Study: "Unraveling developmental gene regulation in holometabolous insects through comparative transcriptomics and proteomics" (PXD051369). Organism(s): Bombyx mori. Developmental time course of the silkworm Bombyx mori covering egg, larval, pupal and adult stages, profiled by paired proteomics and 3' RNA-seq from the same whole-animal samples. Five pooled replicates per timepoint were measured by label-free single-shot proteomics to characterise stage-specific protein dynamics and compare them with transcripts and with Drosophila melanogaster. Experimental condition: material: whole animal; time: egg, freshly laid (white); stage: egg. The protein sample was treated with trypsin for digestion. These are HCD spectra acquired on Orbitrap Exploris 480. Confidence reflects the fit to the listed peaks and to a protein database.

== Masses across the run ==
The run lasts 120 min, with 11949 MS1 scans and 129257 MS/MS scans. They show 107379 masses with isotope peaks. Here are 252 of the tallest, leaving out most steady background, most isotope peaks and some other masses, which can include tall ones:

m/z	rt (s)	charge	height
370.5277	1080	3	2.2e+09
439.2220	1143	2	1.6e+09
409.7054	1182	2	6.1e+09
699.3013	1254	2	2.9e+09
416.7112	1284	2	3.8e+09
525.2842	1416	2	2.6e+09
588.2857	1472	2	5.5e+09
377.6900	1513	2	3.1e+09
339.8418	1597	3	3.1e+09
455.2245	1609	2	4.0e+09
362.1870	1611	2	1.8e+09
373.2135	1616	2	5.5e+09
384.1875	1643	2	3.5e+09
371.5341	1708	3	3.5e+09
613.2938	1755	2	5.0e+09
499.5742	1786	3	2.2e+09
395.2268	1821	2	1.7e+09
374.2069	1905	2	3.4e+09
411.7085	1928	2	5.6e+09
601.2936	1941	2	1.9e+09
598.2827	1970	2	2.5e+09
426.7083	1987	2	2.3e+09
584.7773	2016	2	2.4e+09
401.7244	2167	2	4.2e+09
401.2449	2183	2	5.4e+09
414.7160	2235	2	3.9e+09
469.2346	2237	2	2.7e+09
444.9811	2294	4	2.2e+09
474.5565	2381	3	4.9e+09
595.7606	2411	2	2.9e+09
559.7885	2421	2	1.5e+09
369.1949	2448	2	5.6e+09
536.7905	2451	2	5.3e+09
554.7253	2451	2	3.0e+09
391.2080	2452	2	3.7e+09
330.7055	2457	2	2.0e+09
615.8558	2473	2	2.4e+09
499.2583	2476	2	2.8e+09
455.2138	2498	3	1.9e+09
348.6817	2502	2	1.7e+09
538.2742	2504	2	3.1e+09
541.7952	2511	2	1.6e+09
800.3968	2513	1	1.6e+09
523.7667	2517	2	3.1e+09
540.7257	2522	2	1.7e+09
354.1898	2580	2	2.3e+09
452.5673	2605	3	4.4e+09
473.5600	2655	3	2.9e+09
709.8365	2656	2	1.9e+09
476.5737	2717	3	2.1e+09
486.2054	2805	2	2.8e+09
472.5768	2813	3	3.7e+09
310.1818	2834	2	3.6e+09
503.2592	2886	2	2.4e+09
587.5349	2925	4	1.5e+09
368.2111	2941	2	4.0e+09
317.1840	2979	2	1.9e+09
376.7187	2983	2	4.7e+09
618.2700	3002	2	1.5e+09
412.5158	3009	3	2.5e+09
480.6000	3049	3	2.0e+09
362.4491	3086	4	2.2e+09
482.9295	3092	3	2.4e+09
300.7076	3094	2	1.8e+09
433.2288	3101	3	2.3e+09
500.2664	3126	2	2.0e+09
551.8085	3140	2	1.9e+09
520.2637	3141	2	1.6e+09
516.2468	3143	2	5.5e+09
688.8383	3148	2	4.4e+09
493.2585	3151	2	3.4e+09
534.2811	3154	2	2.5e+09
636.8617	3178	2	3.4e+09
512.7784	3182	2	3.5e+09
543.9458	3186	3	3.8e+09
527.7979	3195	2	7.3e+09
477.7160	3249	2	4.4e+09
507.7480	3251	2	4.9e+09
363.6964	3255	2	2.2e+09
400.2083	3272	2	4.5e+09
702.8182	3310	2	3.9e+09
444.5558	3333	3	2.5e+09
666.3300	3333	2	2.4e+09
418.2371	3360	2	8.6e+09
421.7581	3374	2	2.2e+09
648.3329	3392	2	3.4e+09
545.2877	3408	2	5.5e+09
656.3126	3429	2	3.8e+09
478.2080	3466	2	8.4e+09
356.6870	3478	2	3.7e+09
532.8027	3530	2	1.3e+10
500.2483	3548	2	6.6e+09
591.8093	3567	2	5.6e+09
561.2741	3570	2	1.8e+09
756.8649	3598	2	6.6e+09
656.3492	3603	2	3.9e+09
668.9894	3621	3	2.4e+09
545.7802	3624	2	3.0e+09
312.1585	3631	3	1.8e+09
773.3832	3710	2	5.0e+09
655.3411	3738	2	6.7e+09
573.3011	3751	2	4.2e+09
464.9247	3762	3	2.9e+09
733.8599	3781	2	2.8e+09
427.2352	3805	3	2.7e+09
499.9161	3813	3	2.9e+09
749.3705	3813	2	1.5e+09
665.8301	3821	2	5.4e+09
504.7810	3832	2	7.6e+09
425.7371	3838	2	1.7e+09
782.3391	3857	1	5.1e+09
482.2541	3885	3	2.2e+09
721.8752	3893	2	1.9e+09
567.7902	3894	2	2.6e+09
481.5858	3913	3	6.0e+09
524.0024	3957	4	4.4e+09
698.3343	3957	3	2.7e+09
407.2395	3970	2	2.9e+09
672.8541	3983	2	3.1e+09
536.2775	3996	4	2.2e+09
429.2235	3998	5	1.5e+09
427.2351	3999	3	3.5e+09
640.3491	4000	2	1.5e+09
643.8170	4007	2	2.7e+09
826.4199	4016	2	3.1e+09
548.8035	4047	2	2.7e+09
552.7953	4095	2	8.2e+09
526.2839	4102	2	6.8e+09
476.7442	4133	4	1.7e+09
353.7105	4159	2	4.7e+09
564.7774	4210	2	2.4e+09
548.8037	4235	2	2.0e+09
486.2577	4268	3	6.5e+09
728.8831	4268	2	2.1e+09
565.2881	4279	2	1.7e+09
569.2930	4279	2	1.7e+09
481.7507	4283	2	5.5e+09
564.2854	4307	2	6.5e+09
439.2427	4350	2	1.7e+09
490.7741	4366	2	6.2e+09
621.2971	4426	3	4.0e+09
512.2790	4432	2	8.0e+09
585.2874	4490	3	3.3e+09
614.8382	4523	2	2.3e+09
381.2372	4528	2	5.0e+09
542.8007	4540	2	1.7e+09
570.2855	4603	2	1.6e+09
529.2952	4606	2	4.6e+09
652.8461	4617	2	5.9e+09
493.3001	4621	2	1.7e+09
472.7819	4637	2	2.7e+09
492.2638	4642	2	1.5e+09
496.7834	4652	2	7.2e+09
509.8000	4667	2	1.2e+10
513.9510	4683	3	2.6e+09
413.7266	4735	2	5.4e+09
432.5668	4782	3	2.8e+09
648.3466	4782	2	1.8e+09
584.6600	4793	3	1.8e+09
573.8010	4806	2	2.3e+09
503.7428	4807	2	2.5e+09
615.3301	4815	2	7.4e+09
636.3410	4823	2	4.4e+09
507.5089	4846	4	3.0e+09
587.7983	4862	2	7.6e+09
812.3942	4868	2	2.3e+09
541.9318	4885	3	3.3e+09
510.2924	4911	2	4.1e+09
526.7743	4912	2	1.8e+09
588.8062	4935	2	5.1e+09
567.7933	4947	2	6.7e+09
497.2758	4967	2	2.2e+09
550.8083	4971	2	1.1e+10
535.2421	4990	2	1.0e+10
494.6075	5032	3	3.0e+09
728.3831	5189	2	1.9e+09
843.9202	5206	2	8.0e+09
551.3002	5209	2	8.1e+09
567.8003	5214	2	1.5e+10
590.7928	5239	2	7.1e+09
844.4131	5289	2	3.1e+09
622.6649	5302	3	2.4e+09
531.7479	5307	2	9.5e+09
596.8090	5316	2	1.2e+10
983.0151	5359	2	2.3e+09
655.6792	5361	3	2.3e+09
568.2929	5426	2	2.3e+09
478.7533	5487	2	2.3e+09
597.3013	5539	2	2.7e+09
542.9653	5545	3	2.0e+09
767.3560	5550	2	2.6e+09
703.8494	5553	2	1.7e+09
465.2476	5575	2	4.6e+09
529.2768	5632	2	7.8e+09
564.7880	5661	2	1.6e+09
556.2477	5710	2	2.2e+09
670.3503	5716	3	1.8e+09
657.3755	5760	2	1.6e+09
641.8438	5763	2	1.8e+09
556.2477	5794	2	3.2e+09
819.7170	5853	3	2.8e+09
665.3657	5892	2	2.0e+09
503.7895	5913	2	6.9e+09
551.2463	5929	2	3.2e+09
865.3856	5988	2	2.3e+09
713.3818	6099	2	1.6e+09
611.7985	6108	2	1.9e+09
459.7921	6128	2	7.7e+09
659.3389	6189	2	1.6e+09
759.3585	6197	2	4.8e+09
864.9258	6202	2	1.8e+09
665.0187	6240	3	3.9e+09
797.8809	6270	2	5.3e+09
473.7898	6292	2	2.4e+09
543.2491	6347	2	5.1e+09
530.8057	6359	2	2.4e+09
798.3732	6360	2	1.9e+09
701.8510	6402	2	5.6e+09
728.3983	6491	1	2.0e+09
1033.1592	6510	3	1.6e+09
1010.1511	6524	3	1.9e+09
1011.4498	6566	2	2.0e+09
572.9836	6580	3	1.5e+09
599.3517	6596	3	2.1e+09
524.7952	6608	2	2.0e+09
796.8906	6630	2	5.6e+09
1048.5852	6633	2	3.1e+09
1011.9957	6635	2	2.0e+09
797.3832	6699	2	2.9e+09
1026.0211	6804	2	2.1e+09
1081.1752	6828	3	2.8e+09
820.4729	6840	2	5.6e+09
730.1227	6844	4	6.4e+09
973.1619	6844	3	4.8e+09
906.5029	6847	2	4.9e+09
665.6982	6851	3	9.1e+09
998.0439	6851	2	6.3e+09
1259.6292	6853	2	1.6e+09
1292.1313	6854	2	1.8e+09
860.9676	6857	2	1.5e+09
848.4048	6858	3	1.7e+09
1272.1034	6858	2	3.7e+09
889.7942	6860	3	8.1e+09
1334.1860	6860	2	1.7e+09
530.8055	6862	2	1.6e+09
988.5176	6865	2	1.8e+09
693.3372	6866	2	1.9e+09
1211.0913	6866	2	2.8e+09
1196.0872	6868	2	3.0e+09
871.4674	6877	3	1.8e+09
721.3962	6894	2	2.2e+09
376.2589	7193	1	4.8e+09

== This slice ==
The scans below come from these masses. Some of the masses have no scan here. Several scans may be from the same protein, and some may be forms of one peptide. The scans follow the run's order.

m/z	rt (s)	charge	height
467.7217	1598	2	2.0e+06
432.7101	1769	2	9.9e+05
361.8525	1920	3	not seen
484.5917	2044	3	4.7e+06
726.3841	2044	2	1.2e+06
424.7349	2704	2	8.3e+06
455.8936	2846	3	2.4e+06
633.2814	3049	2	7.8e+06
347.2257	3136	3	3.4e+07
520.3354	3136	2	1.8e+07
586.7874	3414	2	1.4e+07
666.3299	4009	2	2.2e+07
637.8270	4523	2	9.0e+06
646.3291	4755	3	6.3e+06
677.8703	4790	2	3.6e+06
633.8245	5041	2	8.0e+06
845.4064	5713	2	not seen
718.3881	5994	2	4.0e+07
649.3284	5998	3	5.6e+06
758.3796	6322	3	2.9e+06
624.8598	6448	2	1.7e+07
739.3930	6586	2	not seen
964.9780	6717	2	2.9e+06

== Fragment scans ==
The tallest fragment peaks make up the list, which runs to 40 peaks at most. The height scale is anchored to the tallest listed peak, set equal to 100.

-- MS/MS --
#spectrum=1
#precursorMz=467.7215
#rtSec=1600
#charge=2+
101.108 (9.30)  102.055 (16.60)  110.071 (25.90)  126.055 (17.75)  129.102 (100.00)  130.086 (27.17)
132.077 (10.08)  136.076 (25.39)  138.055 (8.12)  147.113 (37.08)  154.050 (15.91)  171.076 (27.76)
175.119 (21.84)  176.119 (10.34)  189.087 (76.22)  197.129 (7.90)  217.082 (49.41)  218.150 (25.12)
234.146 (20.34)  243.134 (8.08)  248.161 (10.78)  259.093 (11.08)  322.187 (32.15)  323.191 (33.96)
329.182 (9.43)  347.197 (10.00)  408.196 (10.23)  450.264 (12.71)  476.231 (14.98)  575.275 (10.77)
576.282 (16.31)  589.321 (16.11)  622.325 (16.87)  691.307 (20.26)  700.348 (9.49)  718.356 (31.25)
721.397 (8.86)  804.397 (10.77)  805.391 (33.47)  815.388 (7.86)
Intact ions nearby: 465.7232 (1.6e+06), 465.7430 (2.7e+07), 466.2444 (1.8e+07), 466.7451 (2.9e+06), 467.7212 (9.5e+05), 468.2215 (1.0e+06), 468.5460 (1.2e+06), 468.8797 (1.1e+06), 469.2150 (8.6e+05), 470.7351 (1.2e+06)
Match: SEELEEAK - firm
From: Myosin heavy chain, muscle (A0A8R2LYC7)
Marked peaks: 129.102: y_1-H2O | 189.087: a_2 | 217.082: b_2 | 147.113: y_1 | 718.356: y_6 | 130.086: y_1-NH3 | 218.150: y_2 | 102.055: E immonium | 589.321: y_5 | 476.231: y_4 | 347.197: y_3 | 700.348: y_6-H2O | 329.182: y_3-H2O | 101.108: K immonium

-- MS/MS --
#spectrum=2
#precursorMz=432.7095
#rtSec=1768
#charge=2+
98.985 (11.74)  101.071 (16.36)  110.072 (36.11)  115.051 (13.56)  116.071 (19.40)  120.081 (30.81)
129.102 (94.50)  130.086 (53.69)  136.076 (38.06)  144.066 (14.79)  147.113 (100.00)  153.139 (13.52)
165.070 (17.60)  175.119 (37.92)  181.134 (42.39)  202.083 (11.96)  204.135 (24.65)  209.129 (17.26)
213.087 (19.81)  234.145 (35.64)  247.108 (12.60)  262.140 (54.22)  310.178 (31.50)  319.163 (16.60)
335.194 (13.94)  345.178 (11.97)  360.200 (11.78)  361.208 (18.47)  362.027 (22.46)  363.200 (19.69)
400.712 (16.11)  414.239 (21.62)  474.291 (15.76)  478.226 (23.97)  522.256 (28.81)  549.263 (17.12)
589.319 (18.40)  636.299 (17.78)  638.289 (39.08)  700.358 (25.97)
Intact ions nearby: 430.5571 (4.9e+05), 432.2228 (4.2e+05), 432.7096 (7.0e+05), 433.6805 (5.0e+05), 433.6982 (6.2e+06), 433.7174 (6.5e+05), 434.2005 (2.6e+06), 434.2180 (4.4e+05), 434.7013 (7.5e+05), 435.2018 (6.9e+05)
Match: M(ox)QDLVDK - firm
From: Myosin heavy chain, muscle (A0A8R2LYC7)
Marked peaks: 147.113: y_1 | 129.102: y_1-H2O | 262.140: y_2 | 130.086: y_1-NH3 | 361.208: y_3 | 589.319: y_5 | 101.071: Q immonium | 400.712: precursor-CH4SO++ | 474.291: y_4

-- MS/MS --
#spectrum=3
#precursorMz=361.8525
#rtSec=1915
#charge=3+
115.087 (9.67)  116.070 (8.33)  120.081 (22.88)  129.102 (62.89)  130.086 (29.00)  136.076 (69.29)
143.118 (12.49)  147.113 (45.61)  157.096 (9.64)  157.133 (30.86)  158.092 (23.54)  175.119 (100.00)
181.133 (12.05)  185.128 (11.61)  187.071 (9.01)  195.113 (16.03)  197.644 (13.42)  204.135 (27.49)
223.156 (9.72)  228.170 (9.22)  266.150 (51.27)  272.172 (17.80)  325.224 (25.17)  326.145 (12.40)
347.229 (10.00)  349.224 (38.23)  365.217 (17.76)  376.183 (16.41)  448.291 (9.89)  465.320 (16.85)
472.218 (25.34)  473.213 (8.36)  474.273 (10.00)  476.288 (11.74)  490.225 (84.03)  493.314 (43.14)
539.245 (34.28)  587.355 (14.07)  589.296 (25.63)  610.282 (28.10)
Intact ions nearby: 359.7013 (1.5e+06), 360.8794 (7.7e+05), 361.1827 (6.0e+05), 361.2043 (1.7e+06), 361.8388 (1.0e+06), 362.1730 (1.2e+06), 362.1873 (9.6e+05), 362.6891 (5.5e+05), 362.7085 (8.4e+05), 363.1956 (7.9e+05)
Match: AGLDHLSNEK - tentative
From: Myosin heavy chain, muscle (A0A8R2LYC7), if the peptide is right
Marked peaks: 129.102: y_1-H2O | 147.113: y_1 | 130.086: y_1-NH3
Probable co-eluting peptide: KVPPAVEGER, charge 3, m/z 361.20; its peaks: 175.119: y_1 | 228.170: b_2 | 325.224: b_3 | 490.225: y_4 | 493.314: b_5 | 589.296: y_5

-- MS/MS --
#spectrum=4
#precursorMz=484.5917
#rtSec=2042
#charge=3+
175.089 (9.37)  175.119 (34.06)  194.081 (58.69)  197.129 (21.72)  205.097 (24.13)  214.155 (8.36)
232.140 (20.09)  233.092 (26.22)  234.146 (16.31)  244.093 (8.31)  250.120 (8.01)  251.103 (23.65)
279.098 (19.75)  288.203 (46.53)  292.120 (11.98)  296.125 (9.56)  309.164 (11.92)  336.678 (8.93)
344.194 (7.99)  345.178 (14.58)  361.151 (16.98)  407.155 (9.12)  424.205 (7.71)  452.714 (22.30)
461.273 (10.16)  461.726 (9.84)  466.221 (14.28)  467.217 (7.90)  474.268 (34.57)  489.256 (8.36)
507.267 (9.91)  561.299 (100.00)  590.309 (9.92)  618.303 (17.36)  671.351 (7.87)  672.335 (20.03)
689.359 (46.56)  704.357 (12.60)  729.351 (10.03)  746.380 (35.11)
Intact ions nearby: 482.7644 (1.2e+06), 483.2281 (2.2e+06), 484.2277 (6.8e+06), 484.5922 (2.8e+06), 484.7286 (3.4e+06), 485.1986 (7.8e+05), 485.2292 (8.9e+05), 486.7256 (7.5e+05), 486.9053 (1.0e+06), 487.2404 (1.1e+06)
Match: QLQHQLNEVQSK - good
From: Myosin heavy chain, muscle (A0A8R2LYC7)
Marked peaks: 618.303: b_5-NH3 | 234.146: y_2 | 345.178: y_3-NH3 | 704.357: y_6 | 309.164: b_5-H2O++ | 461.273: y_4 | 590.309: y_5 | 507.267: b_4 | 214.155: a_2 | 489.256: b_4-H2O | 344.194: y_3-H2O

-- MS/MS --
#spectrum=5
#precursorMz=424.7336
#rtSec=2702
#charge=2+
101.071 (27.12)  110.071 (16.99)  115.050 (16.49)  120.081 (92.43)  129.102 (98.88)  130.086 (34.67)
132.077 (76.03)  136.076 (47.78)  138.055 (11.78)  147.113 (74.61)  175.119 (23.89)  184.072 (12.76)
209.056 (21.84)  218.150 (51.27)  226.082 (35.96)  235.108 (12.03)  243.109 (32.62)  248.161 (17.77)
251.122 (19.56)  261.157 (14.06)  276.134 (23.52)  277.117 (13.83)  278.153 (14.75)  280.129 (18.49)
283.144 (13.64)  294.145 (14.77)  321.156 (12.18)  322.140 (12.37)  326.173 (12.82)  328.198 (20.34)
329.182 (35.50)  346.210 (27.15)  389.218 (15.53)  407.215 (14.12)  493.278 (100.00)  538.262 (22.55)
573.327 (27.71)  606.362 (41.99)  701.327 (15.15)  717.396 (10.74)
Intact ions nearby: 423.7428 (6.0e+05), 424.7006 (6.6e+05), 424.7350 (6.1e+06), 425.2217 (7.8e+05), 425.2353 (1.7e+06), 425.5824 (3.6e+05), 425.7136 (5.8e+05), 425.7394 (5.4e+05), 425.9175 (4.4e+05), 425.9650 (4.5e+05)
Match: NQLFQAK - firm
From: Myosin heavy chain, muscle (A0A8R2LYC7)
Marked peaks: 493.278: y_4 | 129.102: y_1-H2O | 120.081: F immonium | 147.113: y_1 | 218.150: y_2 | 606.362: y_5 | 226.082: b_2-NH3 | 329.182: y_3-NH3 | 130.086: y_1-NH3 | 243.109: b_2 | 346.210: y_3 | 101.071: Q immonium | 276.134: int. FQ | 328.198: a_3 | 389.218: int. QLF | 717.396: y_6-NH3

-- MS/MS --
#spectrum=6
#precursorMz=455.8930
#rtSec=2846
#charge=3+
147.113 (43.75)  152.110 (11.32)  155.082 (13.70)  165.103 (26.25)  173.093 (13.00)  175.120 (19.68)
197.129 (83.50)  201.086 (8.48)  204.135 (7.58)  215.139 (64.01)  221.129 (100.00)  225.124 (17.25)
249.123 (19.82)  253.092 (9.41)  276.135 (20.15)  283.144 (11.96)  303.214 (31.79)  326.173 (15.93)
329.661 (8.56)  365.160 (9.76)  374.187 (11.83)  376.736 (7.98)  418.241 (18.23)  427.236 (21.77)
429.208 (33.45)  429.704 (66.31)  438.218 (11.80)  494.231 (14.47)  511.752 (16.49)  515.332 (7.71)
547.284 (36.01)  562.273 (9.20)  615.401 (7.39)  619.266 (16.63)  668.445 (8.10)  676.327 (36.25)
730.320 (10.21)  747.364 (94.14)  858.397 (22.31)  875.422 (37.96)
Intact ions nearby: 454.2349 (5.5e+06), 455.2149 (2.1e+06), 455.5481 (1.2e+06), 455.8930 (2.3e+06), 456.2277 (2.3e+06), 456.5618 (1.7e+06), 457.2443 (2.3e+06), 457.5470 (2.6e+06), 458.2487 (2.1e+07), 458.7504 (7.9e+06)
Match: ELTFQAEEDRK - firm
From: Myosin heavy chain, muscle (A0A8R2LYC7)
Marked peaks: 221.129: int. TF-CO | 747.364: y_6 | 429.704: y_7-NH3++ | 215.139: a_2 | 147.113: y_1 | 875.422: y_7 | 676.327: y_5 | 547.284: y_4 | 429.208: y_7-H2O++ | 303.214: y_2 | 858.397: y_7-NH3 | 276.135: int. FQ | 249.123: int. TF | 418.241: y_3 | 225.124: b_2-H2O | 511.752: y_8++ | 326.173: b_3-H2O | 173.093: int. AE-CO | 374.187: y_6++ | 438.218: y_7++ | 152.110: y_2++ | 562.273: y_9++ | 329.661: y_5-H2O++ | 201.086: int. AE

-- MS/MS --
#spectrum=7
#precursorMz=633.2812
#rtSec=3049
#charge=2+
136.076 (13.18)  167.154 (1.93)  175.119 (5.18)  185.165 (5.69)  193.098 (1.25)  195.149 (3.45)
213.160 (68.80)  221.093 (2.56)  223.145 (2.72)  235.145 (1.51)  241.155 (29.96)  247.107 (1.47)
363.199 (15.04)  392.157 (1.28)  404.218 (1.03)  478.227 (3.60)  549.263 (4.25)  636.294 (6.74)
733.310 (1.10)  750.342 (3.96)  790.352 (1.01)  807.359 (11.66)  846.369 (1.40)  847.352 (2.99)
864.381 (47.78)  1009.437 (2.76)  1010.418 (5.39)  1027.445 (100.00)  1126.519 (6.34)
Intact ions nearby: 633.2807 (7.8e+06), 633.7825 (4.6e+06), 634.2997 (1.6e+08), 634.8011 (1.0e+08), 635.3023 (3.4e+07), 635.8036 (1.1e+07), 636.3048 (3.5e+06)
Match: unknown

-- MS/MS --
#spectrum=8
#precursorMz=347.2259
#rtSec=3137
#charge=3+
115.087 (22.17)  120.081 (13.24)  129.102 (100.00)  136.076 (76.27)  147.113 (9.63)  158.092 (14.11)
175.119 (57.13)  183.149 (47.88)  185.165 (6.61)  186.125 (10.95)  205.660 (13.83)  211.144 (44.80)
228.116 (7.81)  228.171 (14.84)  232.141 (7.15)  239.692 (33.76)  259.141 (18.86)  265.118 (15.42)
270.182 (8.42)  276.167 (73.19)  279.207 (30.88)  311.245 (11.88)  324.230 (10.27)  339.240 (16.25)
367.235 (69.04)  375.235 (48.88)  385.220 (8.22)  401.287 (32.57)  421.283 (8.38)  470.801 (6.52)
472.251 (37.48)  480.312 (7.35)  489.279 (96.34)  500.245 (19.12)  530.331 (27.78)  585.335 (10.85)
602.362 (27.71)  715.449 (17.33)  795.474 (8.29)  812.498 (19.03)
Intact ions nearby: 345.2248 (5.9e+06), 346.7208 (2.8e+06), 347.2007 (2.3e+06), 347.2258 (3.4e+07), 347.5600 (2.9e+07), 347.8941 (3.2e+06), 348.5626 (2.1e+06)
Match: VKPLLNVTR - firm
From: Myosin heavy chain, muscle (A0A8R2LYC7)
Marked peaks: 489.279: y_4 | 276.167: y_2 | 175.119: y_1 | 375.235: y_3 | 211.144: b_2-NH3 | 472.251: y_4-NH3 | 602.362: y_5 | 812.498: y_7 | 259.141: y_2-NH3 | 715.449: y_6 | 339.240: int. KPL | 228.171: b_2 | 158.092: y_1-NH3 | 585.335: y_5-NH3 | 324.230: int. PLL | 421.283: b_4-NH3 | 795.474: y_7-NH3 | 470.801: y_8++

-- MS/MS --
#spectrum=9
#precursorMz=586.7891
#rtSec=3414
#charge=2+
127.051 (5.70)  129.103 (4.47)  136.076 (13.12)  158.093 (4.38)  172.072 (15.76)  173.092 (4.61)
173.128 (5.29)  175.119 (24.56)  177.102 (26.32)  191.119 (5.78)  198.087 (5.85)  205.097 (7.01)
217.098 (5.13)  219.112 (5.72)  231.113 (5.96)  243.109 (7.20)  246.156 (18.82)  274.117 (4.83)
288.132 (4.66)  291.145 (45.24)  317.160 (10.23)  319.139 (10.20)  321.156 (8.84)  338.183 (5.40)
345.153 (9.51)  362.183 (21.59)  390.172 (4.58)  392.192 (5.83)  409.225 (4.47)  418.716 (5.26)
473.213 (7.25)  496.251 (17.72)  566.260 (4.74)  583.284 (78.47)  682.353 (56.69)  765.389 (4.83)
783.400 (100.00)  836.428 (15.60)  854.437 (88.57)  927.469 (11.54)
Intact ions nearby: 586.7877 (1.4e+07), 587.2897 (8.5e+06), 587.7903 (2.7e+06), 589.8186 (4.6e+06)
Match: GGGFATVSSAYR - firm
From: a variant or close relative of Myosin heavy chain, muscle (A0A8R2LYC7)
Marked peaks: 783.400: y_7 | 854.437: y_8 | 583.284: y_5 | 682.353: y_6 | 291.145: a_4 | 177.102: int. GF-CO | 175.119: y_1 | 496.251: y_4 | 172.072: b_3 | 836.428: y_8-H2O | 136.076: Y immonium | 319.139: b_4 | 321.156: y_2-NH3 | 473.213: b_6-H2O | 205.097: int. GF | 392.192: y_3-NH3 | 191.119: int. FA-CO | 219.112: int. FA | 338.183: y_2 | 418.716: y_8-H2O++ | 765.389: y_7-H2O | 566.260: y_5-NH3 | 173.092: int. AT | 158.093: y_1-NH3

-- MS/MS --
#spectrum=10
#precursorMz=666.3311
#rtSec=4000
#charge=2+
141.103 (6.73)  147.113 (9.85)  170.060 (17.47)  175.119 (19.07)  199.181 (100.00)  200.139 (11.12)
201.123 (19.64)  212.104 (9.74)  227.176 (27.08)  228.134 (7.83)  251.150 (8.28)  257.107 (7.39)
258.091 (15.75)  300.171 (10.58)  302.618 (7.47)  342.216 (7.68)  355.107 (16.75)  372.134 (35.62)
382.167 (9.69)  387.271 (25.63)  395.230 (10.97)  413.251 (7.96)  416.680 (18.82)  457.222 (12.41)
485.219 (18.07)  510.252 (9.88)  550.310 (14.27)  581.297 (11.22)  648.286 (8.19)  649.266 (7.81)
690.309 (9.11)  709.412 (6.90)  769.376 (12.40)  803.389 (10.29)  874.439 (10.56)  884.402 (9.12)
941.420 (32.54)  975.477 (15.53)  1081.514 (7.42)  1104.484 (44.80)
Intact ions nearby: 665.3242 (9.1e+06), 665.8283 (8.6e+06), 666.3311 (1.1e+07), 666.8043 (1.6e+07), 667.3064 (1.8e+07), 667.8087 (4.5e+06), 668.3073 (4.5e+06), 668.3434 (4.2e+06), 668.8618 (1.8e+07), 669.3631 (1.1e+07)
Match: IIYGDSTADTFK with an M+1 precursor - good
From: Low molecular mass lipoprotein PBMHP-6 (P09334)
Marked peaks: 199.181: a_2 | 1104.484: y_10 | 941.420: y_9 | 227.176: b_2 | 769.376: y_7 | 581.297: y_5 | 395.230: y_3 | 803.389: b_8-H2O | 510.252: y_4 | 147.113: y_1 | 884.402: y_8

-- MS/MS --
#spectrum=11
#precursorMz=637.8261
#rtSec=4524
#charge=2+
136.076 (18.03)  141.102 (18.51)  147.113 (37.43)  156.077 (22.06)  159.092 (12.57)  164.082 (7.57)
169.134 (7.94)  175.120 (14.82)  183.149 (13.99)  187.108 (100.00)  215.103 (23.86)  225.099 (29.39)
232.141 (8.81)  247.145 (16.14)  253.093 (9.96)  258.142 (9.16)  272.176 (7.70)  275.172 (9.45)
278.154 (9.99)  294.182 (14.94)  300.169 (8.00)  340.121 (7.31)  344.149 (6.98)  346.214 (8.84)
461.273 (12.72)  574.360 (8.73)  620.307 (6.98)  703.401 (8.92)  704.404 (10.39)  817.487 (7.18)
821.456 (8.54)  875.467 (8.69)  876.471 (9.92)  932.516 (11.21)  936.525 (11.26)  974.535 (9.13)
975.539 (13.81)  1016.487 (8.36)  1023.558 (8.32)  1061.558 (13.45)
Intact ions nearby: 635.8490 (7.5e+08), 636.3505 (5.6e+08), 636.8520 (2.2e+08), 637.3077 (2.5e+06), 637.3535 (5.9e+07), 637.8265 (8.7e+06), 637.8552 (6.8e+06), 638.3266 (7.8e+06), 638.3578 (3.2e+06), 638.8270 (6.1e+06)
Match: DVEDLELSVQK - firm
From: Myosin heavy chain, muscle (A0A8R2LYC7)
Marked peaks: 187.108: a_2 | 147.113: y_1 | 215.103: b_2 | 461.273: y_4 | 275.172: y_2 | 258.142: y_2-NH3 | 703.401: y_6 | 574.360: y_5 | 344.149: b_3

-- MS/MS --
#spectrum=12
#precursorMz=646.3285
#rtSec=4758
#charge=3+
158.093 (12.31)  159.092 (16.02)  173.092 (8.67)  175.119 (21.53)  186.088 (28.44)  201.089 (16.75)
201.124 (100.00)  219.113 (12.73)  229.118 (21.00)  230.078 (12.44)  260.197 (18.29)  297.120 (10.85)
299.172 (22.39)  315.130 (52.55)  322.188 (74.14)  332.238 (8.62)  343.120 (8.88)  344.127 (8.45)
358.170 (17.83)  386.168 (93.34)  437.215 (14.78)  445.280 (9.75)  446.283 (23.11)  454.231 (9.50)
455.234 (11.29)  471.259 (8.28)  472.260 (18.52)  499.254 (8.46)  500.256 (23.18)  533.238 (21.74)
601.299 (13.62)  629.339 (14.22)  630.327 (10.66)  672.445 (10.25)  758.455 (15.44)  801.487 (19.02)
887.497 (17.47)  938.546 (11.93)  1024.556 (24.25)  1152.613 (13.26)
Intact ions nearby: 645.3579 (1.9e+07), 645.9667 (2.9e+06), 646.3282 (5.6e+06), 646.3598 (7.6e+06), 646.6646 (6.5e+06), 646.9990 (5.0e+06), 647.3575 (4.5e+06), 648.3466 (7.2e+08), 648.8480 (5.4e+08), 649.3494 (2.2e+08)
Match: DLEEANIQHEATLANLR - good
From: Myosin heavy chain, muscle (A0A8R2LYC7)
Marked peaks: 201.124: a_2 | 315.130: int. EAN | 1024.556: y_9 | 299.172: int. ANI | 175.119: y_1 | 229.118: b_2 | 887.497: y_8 | 758.455: y_7 | 1152.613: y_10 | 158.093: y_1-NH3 | 297.120: int. EAN-H2O

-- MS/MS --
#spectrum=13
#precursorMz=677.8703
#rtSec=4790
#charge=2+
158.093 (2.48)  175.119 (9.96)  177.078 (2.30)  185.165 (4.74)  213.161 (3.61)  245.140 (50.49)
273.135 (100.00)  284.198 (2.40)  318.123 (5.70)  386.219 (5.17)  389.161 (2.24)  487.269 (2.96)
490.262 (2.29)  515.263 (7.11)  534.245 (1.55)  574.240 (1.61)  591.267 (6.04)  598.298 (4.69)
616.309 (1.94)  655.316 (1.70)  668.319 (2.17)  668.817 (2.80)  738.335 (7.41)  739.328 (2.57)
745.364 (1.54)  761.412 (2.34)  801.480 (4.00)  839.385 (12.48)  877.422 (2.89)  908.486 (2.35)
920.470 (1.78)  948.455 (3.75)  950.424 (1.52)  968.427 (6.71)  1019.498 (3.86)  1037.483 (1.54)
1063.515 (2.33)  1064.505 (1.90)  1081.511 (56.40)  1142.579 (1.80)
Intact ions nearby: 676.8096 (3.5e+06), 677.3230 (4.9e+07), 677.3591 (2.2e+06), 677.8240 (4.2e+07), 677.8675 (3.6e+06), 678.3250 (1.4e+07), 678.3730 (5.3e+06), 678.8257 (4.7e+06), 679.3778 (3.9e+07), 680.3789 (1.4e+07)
Match: VIAYFATVGASQK - good
From: Myosin heavy chain, muscle (A0A8R2LYC7)
Marked peaks: 185.165: a_2 | 213.161: b_2 | 284.198: b_3 | 908.486: y_9 | 761.412: y_8 | 490.262: y_5 | 1142.579: y_11

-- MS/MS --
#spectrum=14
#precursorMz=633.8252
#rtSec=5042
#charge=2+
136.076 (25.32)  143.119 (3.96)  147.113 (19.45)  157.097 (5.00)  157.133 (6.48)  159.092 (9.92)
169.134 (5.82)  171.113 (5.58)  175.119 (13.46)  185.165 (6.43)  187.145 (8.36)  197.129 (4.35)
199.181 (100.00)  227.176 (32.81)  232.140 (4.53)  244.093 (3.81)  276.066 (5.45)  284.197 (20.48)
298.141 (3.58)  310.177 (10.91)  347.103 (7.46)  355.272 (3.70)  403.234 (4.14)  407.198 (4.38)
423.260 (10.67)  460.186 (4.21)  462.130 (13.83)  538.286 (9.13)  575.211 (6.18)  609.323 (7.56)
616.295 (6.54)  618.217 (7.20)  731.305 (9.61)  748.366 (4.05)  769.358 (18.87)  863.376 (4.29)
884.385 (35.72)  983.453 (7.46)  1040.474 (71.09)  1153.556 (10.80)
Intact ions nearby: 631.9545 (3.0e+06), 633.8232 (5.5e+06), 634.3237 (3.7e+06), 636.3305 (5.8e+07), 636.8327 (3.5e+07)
Match: LLGVDC(cam)ADLYK - firm
From: Myosin heavy chain, muscle (A0A8R2LYC7)
Marked peaks: 199.181: a_2 | 1040.474: y_9 | 884.385: y_7 | 227.176: b_2 | 136.076: Y immonium | 284.197: b_3 | 147.113: y_1 | 769.358: y_6 | 462.130: int. DC(cam)AD | 310.177: y_2 | 1153.556: y_10 | 423.260: y_3 | 538.286: y_4 | 609.323: y_5 | 347.103: int. DC(cam)A | 983.453: y_8 | 171.113: int. LG | 276.066: int. DC(cam) | 157.097: int. GV | 460.186: int. C(cam)ADL | 143.119: int. LG-CO

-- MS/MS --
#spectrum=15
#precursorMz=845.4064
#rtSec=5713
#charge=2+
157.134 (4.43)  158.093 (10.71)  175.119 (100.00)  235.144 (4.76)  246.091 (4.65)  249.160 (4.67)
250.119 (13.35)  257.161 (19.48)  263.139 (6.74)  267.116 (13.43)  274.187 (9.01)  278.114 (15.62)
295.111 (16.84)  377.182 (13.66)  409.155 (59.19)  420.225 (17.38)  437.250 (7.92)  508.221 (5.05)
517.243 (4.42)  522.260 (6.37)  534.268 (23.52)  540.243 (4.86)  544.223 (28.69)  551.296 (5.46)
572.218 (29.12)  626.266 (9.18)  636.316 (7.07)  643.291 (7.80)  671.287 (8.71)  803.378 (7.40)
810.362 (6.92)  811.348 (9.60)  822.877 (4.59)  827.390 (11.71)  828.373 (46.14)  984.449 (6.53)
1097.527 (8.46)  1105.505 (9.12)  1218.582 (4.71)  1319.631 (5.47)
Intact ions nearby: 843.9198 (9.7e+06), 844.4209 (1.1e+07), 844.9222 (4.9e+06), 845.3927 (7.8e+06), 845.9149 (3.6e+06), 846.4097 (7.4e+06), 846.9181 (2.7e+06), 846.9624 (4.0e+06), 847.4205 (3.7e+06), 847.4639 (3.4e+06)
Match: LEQTLDELEDSLER - good
From: Myosin heavy chain, muscle (A0A8R2LYC7)
Marked peaks: 175.119: y_1 | 158.093: y_1-NH3 | 1105.505: y_9 | 1319.631: y_11 | 1218.582: y_10

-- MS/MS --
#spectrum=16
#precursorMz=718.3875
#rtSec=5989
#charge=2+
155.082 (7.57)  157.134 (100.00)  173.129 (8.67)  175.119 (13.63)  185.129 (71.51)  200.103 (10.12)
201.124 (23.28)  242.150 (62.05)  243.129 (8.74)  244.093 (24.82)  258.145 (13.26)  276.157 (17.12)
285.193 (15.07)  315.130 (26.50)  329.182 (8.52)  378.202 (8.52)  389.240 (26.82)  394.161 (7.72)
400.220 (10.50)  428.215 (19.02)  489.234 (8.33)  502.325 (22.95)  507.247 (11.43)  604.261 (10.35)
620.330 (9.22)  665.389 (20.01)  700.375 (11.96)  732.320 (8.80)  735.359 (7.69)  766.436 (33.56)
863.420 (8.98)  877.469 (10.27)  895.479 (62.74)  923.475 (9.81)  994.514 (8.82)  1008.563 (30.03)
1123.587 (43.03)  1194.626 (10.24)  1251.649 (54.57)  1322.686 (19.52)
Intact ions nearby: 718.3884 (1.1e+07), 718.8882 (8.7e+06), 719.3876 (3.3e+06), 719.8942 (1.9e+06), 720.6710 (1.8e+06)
Match: LAGADIETYLLEK - firm
From: Myosin heavy chain, muscle (A0A8R2LYC7)
Marked peaks: 157.134: a_2 | 185.129: b_2 | 895.479: y_7 | 242.150: b_3 | 1251.649: y_11 | 1123.587: y_9 | 766.436: y_6 | 1008.563: y_8 | 389.240: y_3 | 315.130: int. AGAD | 244.093: int. GAD | 502.325: y_4 | 665.389: y_5 | 1322.686: y_12 | 428.215: b_5 | 276.157: y_2 | 258.145: y_2-H2O | 507.247: int. IETY | 400.220: a_5 | 877.469: y_7-H2O | 1194.626: y_10 | 200.103: int. AGA | 378.202: int. TYL | 394.161: int. ETY

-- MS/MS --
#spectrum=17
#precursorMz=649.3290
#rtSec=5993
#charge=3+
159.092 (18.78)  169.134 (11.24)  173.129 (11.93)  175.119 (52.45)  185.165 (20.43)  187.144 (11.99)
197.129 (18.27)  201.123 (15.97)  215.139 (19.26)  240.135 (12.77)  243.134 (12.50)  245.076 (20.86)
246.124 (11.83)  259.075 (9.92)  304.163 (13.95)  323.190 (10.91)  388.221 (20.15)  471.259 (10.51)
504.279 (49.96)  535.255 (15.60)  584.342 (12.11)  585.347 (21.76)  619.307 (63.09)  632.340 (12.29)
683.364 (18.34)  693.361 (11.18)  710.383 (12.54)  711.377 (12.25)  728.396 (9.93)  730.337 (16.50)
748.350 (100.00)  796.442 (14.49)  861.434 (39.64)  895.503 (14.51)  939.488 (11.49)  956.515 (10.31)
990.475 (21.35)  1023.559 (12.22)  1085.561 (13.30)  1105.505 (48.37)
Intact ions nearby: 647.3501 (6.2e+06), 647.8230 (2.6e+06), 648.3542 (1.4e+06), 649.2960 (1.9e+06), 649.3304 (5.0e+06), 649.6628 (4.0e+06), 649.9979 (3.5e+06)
Match: QKLEQTLDELEDSLER - firm
From: Myosin heavy chain, muscle (A0A8R2LYC7)
Marked peaks: 748.350: y_6 | 619.307: y_5 | 175.119: y_1 | 504.279: y_4 | 1105.505: y_9 | 861.434: y_7 | 990.475: y_8 | 245.076: int. DE | 215.139: int. TL | 197.129: int. TL-H2O | 730.337: y_6-H2O | 201.123: int. SL | 304.163: y_2 | 1085.561: b_9 | 240.135: b_2-NH3 | 710.383: b_6-H2O | 243.134: int. LE | 187.144: int. TL-CO | 173.129: int. SL-CO | 939.488: b_8-NH3 | 956.515: b_8 | 728.396: b_6

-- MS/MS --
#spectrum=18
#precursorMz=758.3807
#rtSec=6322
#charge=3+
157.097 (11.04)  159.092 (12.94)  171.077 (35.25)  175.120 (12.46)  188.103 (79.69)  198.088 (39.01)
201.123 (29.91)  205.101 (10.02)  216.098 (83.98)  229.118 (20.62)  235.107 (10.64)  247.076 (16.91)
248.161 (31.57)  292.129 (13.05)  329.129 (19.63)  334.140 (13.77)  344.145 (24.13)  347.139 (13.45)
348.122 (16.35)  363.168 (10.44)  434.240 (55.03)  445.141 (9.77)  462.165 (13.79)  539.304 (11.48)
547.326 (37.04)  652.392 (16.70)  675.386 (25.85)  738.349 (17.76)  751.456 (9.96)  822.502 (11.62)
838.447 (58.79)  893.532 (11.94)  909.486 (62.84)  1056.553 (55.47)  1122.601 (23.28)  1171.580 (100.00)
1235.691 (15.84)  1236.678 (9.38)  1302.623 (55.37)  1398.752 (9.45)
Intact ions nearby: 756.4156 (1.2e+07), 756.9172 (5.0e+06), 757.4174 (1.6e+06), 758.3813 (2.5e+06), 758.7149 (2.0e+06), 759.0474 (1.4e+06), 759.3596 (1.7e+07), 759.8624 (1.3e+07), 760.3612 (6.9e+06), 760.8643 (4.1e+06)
Match: VEDMADLTYLNDAAVLHNLR - firm
From: Myosin heavy chain, muscle (A0A8R2LYC7)
Marked peaks: 201.123: a_2 | 344.145: b_3 | 1122.601: y_10 | 229.118: b_2 | 652.392: y_5 | 1235.691: y_11 | 175.120: y_1 | 893.532: y_8 | 822.502: y_7 | 539.304: y_4 | 751.456: y_6 | 1398.752: y_12
Probable co-eluting peptide: NTMDFAYQLWTK, charge 2, m/z 759.36; its peaks: 216.098: b_2 | 248.161: y_2 | 347.139: b_3 | 434.240: y_3 | 462.165: b_4 | 547.326: y_4 | 675.386: y_5 | 838.447: y_6 | 909.486: y_7 | 1056.553: y_8 | 1171.580: y_9 | 1302.623: y_10

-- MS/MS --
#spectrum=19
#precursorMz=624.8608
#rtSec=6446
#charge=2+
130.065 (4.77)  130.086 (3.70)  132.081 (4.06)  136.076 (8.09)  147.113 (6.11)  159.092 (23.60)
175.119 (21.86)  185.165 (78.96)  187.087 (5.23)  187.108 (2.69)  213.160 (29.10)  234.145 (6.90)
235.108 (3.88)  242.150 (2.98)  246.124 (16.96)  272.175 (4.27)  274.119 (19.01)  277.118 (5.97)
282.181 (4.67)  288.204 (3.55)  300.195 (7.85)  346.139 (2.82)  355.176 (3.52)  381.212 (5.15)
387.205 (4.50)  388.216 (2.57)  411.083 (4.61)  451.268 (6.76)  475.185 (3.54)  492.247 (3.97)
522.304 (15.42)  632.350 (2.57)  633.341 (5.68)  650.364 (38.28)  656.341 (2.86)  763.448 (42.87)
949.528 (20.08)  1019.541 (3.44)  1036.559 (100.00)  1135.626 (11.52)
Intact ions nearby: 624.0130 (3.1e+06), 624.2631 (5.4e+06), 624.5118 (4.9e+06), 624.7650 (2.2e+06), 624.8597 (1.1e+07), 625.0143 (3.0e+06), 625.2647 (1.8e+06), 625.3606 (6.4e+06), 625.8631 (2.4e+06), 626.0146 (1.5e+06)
Match: IVSWLQAYIR - firm
From: Myosin heavy chain, muscle (A0A8R2LYC7)
Marked peaks: 1036.559: y_8 | 185.165: a_2 | 763.448: y_6 | 650.364: y_5 | 213.160: b_2 | 159.092: W immonium | 175.119: y_1 | 949.528: y_7 | 274.119: int. SW | 246.124: int. SW-CO | 522.304: y_4 | 1135.626: y_9 | 136.076: Y immonium | 300.195: b_3 | 451.268: y_3 | 633.341: y_5-NH3 | 282.181: b_3-H2O | 387.205: int. SWL | 235.108: int. AY | 288.204: y_2 | 1019.541: y_8-NH3 | 242.150: int. LQ | 187.108: int. VS

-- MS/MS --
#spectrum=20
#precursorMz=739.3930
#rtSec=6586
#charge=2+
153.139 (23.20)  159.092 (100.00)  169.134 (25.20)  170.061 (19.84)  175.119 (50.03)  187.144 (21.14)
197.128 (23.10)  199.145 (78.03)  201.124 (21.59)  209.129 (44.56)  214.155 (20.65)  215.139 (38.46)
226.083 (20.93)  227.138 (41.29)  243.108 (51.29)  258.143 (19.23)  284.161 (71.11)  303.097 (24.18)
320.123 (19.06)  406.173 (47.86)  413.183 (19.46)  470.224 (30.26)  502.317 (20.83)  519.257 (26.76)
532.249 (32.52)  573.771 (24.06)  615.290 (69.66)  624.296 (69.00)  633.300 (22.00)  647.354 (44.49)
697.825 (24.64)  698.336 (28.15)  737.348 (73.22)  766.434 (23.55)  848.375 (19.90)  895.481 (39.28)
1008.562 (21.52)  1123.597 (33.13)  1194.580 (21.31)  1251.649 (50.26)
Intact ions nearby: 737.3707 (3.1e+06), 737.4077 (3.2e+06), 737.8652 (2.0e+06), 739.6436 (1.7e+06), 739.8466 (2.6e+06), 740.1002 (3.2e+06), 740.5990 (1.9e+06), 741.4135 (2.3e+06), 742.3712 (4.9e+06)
Against scan 16, this peptide measures about 42.01 Da heavier. The peaks in common include that scan's y_4, y_6, y_7, y_8, y_9 and y_11. Moved by the same mass: that scan's b_2 to 227.138, b_3 to 284.161, b_5 to 470.224.
Match: (ac)-LAGADIETYLLEK - fair
From: Myosin heavy chain, muscle (A0A8R2LYC7), if the peptide is right
Marked peaks: 199.145: a_2 | 284.161: b_3 | 1251.649: y_11 | 209.129: b_2-H2O | 227.138: b_2 | 895.481: y_7 | 1123.597: y_9 | 470.224: b_5 | 766.434: y_6 | 1008.562: y_8 | 502.317: y_4 | 258.143: y_2-H2O

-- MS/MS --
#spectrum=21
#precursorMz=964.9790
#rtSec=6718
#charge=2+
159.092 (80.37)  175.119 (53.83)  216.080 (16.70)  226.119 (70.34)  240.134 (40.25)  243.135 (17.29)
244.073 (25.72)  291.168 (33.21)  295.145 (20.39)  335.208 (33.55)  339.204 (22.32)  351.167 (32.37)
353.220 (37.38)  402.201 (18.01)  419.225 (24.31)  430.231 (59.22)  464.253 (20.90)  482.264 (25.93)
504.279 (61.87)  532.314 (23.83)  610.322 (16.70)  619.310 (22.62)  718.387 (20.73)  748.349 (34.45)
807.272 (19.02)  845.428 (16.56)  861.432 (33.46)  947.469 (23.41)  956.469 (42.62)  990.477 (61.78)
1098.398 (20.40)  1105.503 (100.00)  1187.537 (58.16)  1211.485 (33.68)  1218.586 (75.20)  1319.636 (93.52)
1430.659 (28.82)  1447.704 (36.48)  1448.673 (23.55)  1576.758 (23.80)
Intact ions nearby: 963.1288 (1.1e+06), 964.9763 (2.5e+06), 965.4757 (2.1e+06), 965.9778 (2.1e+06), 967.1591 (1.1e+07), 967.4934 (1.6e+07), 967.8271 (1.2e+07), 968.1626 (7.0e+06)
Against scan 17, the neutral mass is about 17.02 Da lighter. Shared peaks include that scan's y_1, y_4, y_5, y_6, y_7, y_8 and y_9.
Match: (pyro)-QKLEQTLDELEDSLER - firm
From: Myosin heavy chain, muscle (A0A8R2LYC7)
Marked peaks: 1105.503: y_9 | 1319.636: y_11 | 1218.586: y_10 | 504.279: y_4 | 990.477: y_8 | 175.119: y_1 | 956.469: precursor-NH3++ | 240.134: b_2 | 353.220: b_3 | 1447.704: y_12 | 748.349: y_6 | 335.208: b_3-H2O | 861.432: y_7 | 1430.659: y_12-NH3 | 482.264: b_4 | 619.310: y_5 | 464.253: b_4-H2O | 243.135: int. LE | 610.322: b_5

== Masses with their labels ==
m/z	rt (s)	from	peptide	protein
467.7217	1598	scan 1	SEELEEAK	Myosin heavy chain, muscle (A0A8R2LYC7)
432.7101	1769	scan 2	M(ox)QDLVDK	Myosin heavy chain, muscle (A0A8R2LYC7)
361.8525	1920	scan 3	AGLDHLSNEK (uncertain)	Myosin heavy chain, muscle (A0A8R2LYC7), if the peptide is right
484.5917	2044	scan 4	QLQHQLNEVQSK	Myosin heavy chain, muscle (A0A8R2LYC7)
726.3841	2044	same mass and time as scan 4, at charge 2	QLQHQLNEVQSK	Myosin heavy chain, muscle (A0A8R2LYC7)
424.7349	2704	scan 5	NQLFQAK	Myosin heavy chain, muscle (A0A8R2LYC7)
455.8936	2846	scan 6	ELTFQAEEDRK	Myosin heavy chain, muscle (A0A8R2LYC7)
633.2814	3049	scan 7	not assigned	-
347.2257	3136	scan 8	VKPLLNVTR	Myosin heavy chain, muscle (A0A8R2LYC7)
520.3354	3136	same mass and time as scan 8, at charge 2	VKPLLNVTR	Myosin heavy chain, muscle (A0A8R2LYC7)
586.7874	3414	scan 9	GGGFATVSSAYR	a variant or close relative of Myosin heavy chain, muscle (A0A8R2LYC7)
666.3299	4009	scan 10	IIYGDSTADTFK with an M+1 precursor	Low molecular mass lipoprotein PBMHP-6 (P09334)
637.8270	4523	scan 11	DVEDLELSVQK	Myosin heavy chain, muscle (A0A8R2LYC7)
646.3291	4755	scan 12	DLEEANIQHEATLANLR	Myosin heavy chain, muscle (A0A8R2LYC7)
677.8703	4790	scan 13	VIAYFATVGASQK	Myosin heavy chain, muscle (A0A8R2LYC7)
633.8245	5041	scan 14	LLGVDC(cam)ADLYK	Myosin heavy chain, muscle (A0A8R2LYC7)
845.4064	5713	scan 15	LEQTLDELEDSLER	Myosin heavy chain, muscle (A0A8R2LYC7)
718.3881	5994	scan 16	LAGADIETYLLEK	Myosin heavy chain, muscle (A0A8R2LYC7)
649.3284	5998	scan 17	QKLEQTLDELEDSLER	Myosin heavy chain, muscle (A0A8R2LYC7)
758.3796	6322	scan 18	VEDMADLTYLNDAAVLHNLR	Myosin heavy chain, muscle (A0A8R2LYC7)
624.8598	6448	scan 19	IVSWLQAYIR	Myosin heavy chain, muscle (A0A8R2LYC7)
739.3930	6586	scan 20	(ac)-LAGADIETYLLEK (uncertain)	Myosin heavy chain, muscle (A0A8R2LYC7), if the peptide is right
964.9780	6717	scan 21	(pyro)-QKLEQTLDELEDSLER	Myosin heavy chain, muscle (A0A8R2LYC7)

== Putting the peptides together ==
- Scans 1, 2, 4, 5, 6, 8, 9, 11, 12, 13, 14, 15, 16, 17, 18, 19 and 21: 16 peptides of Myosin heavy chain, muscle (A0A8R2LYC7) or of its close relatives. Scans 3 and 20 may belong here too.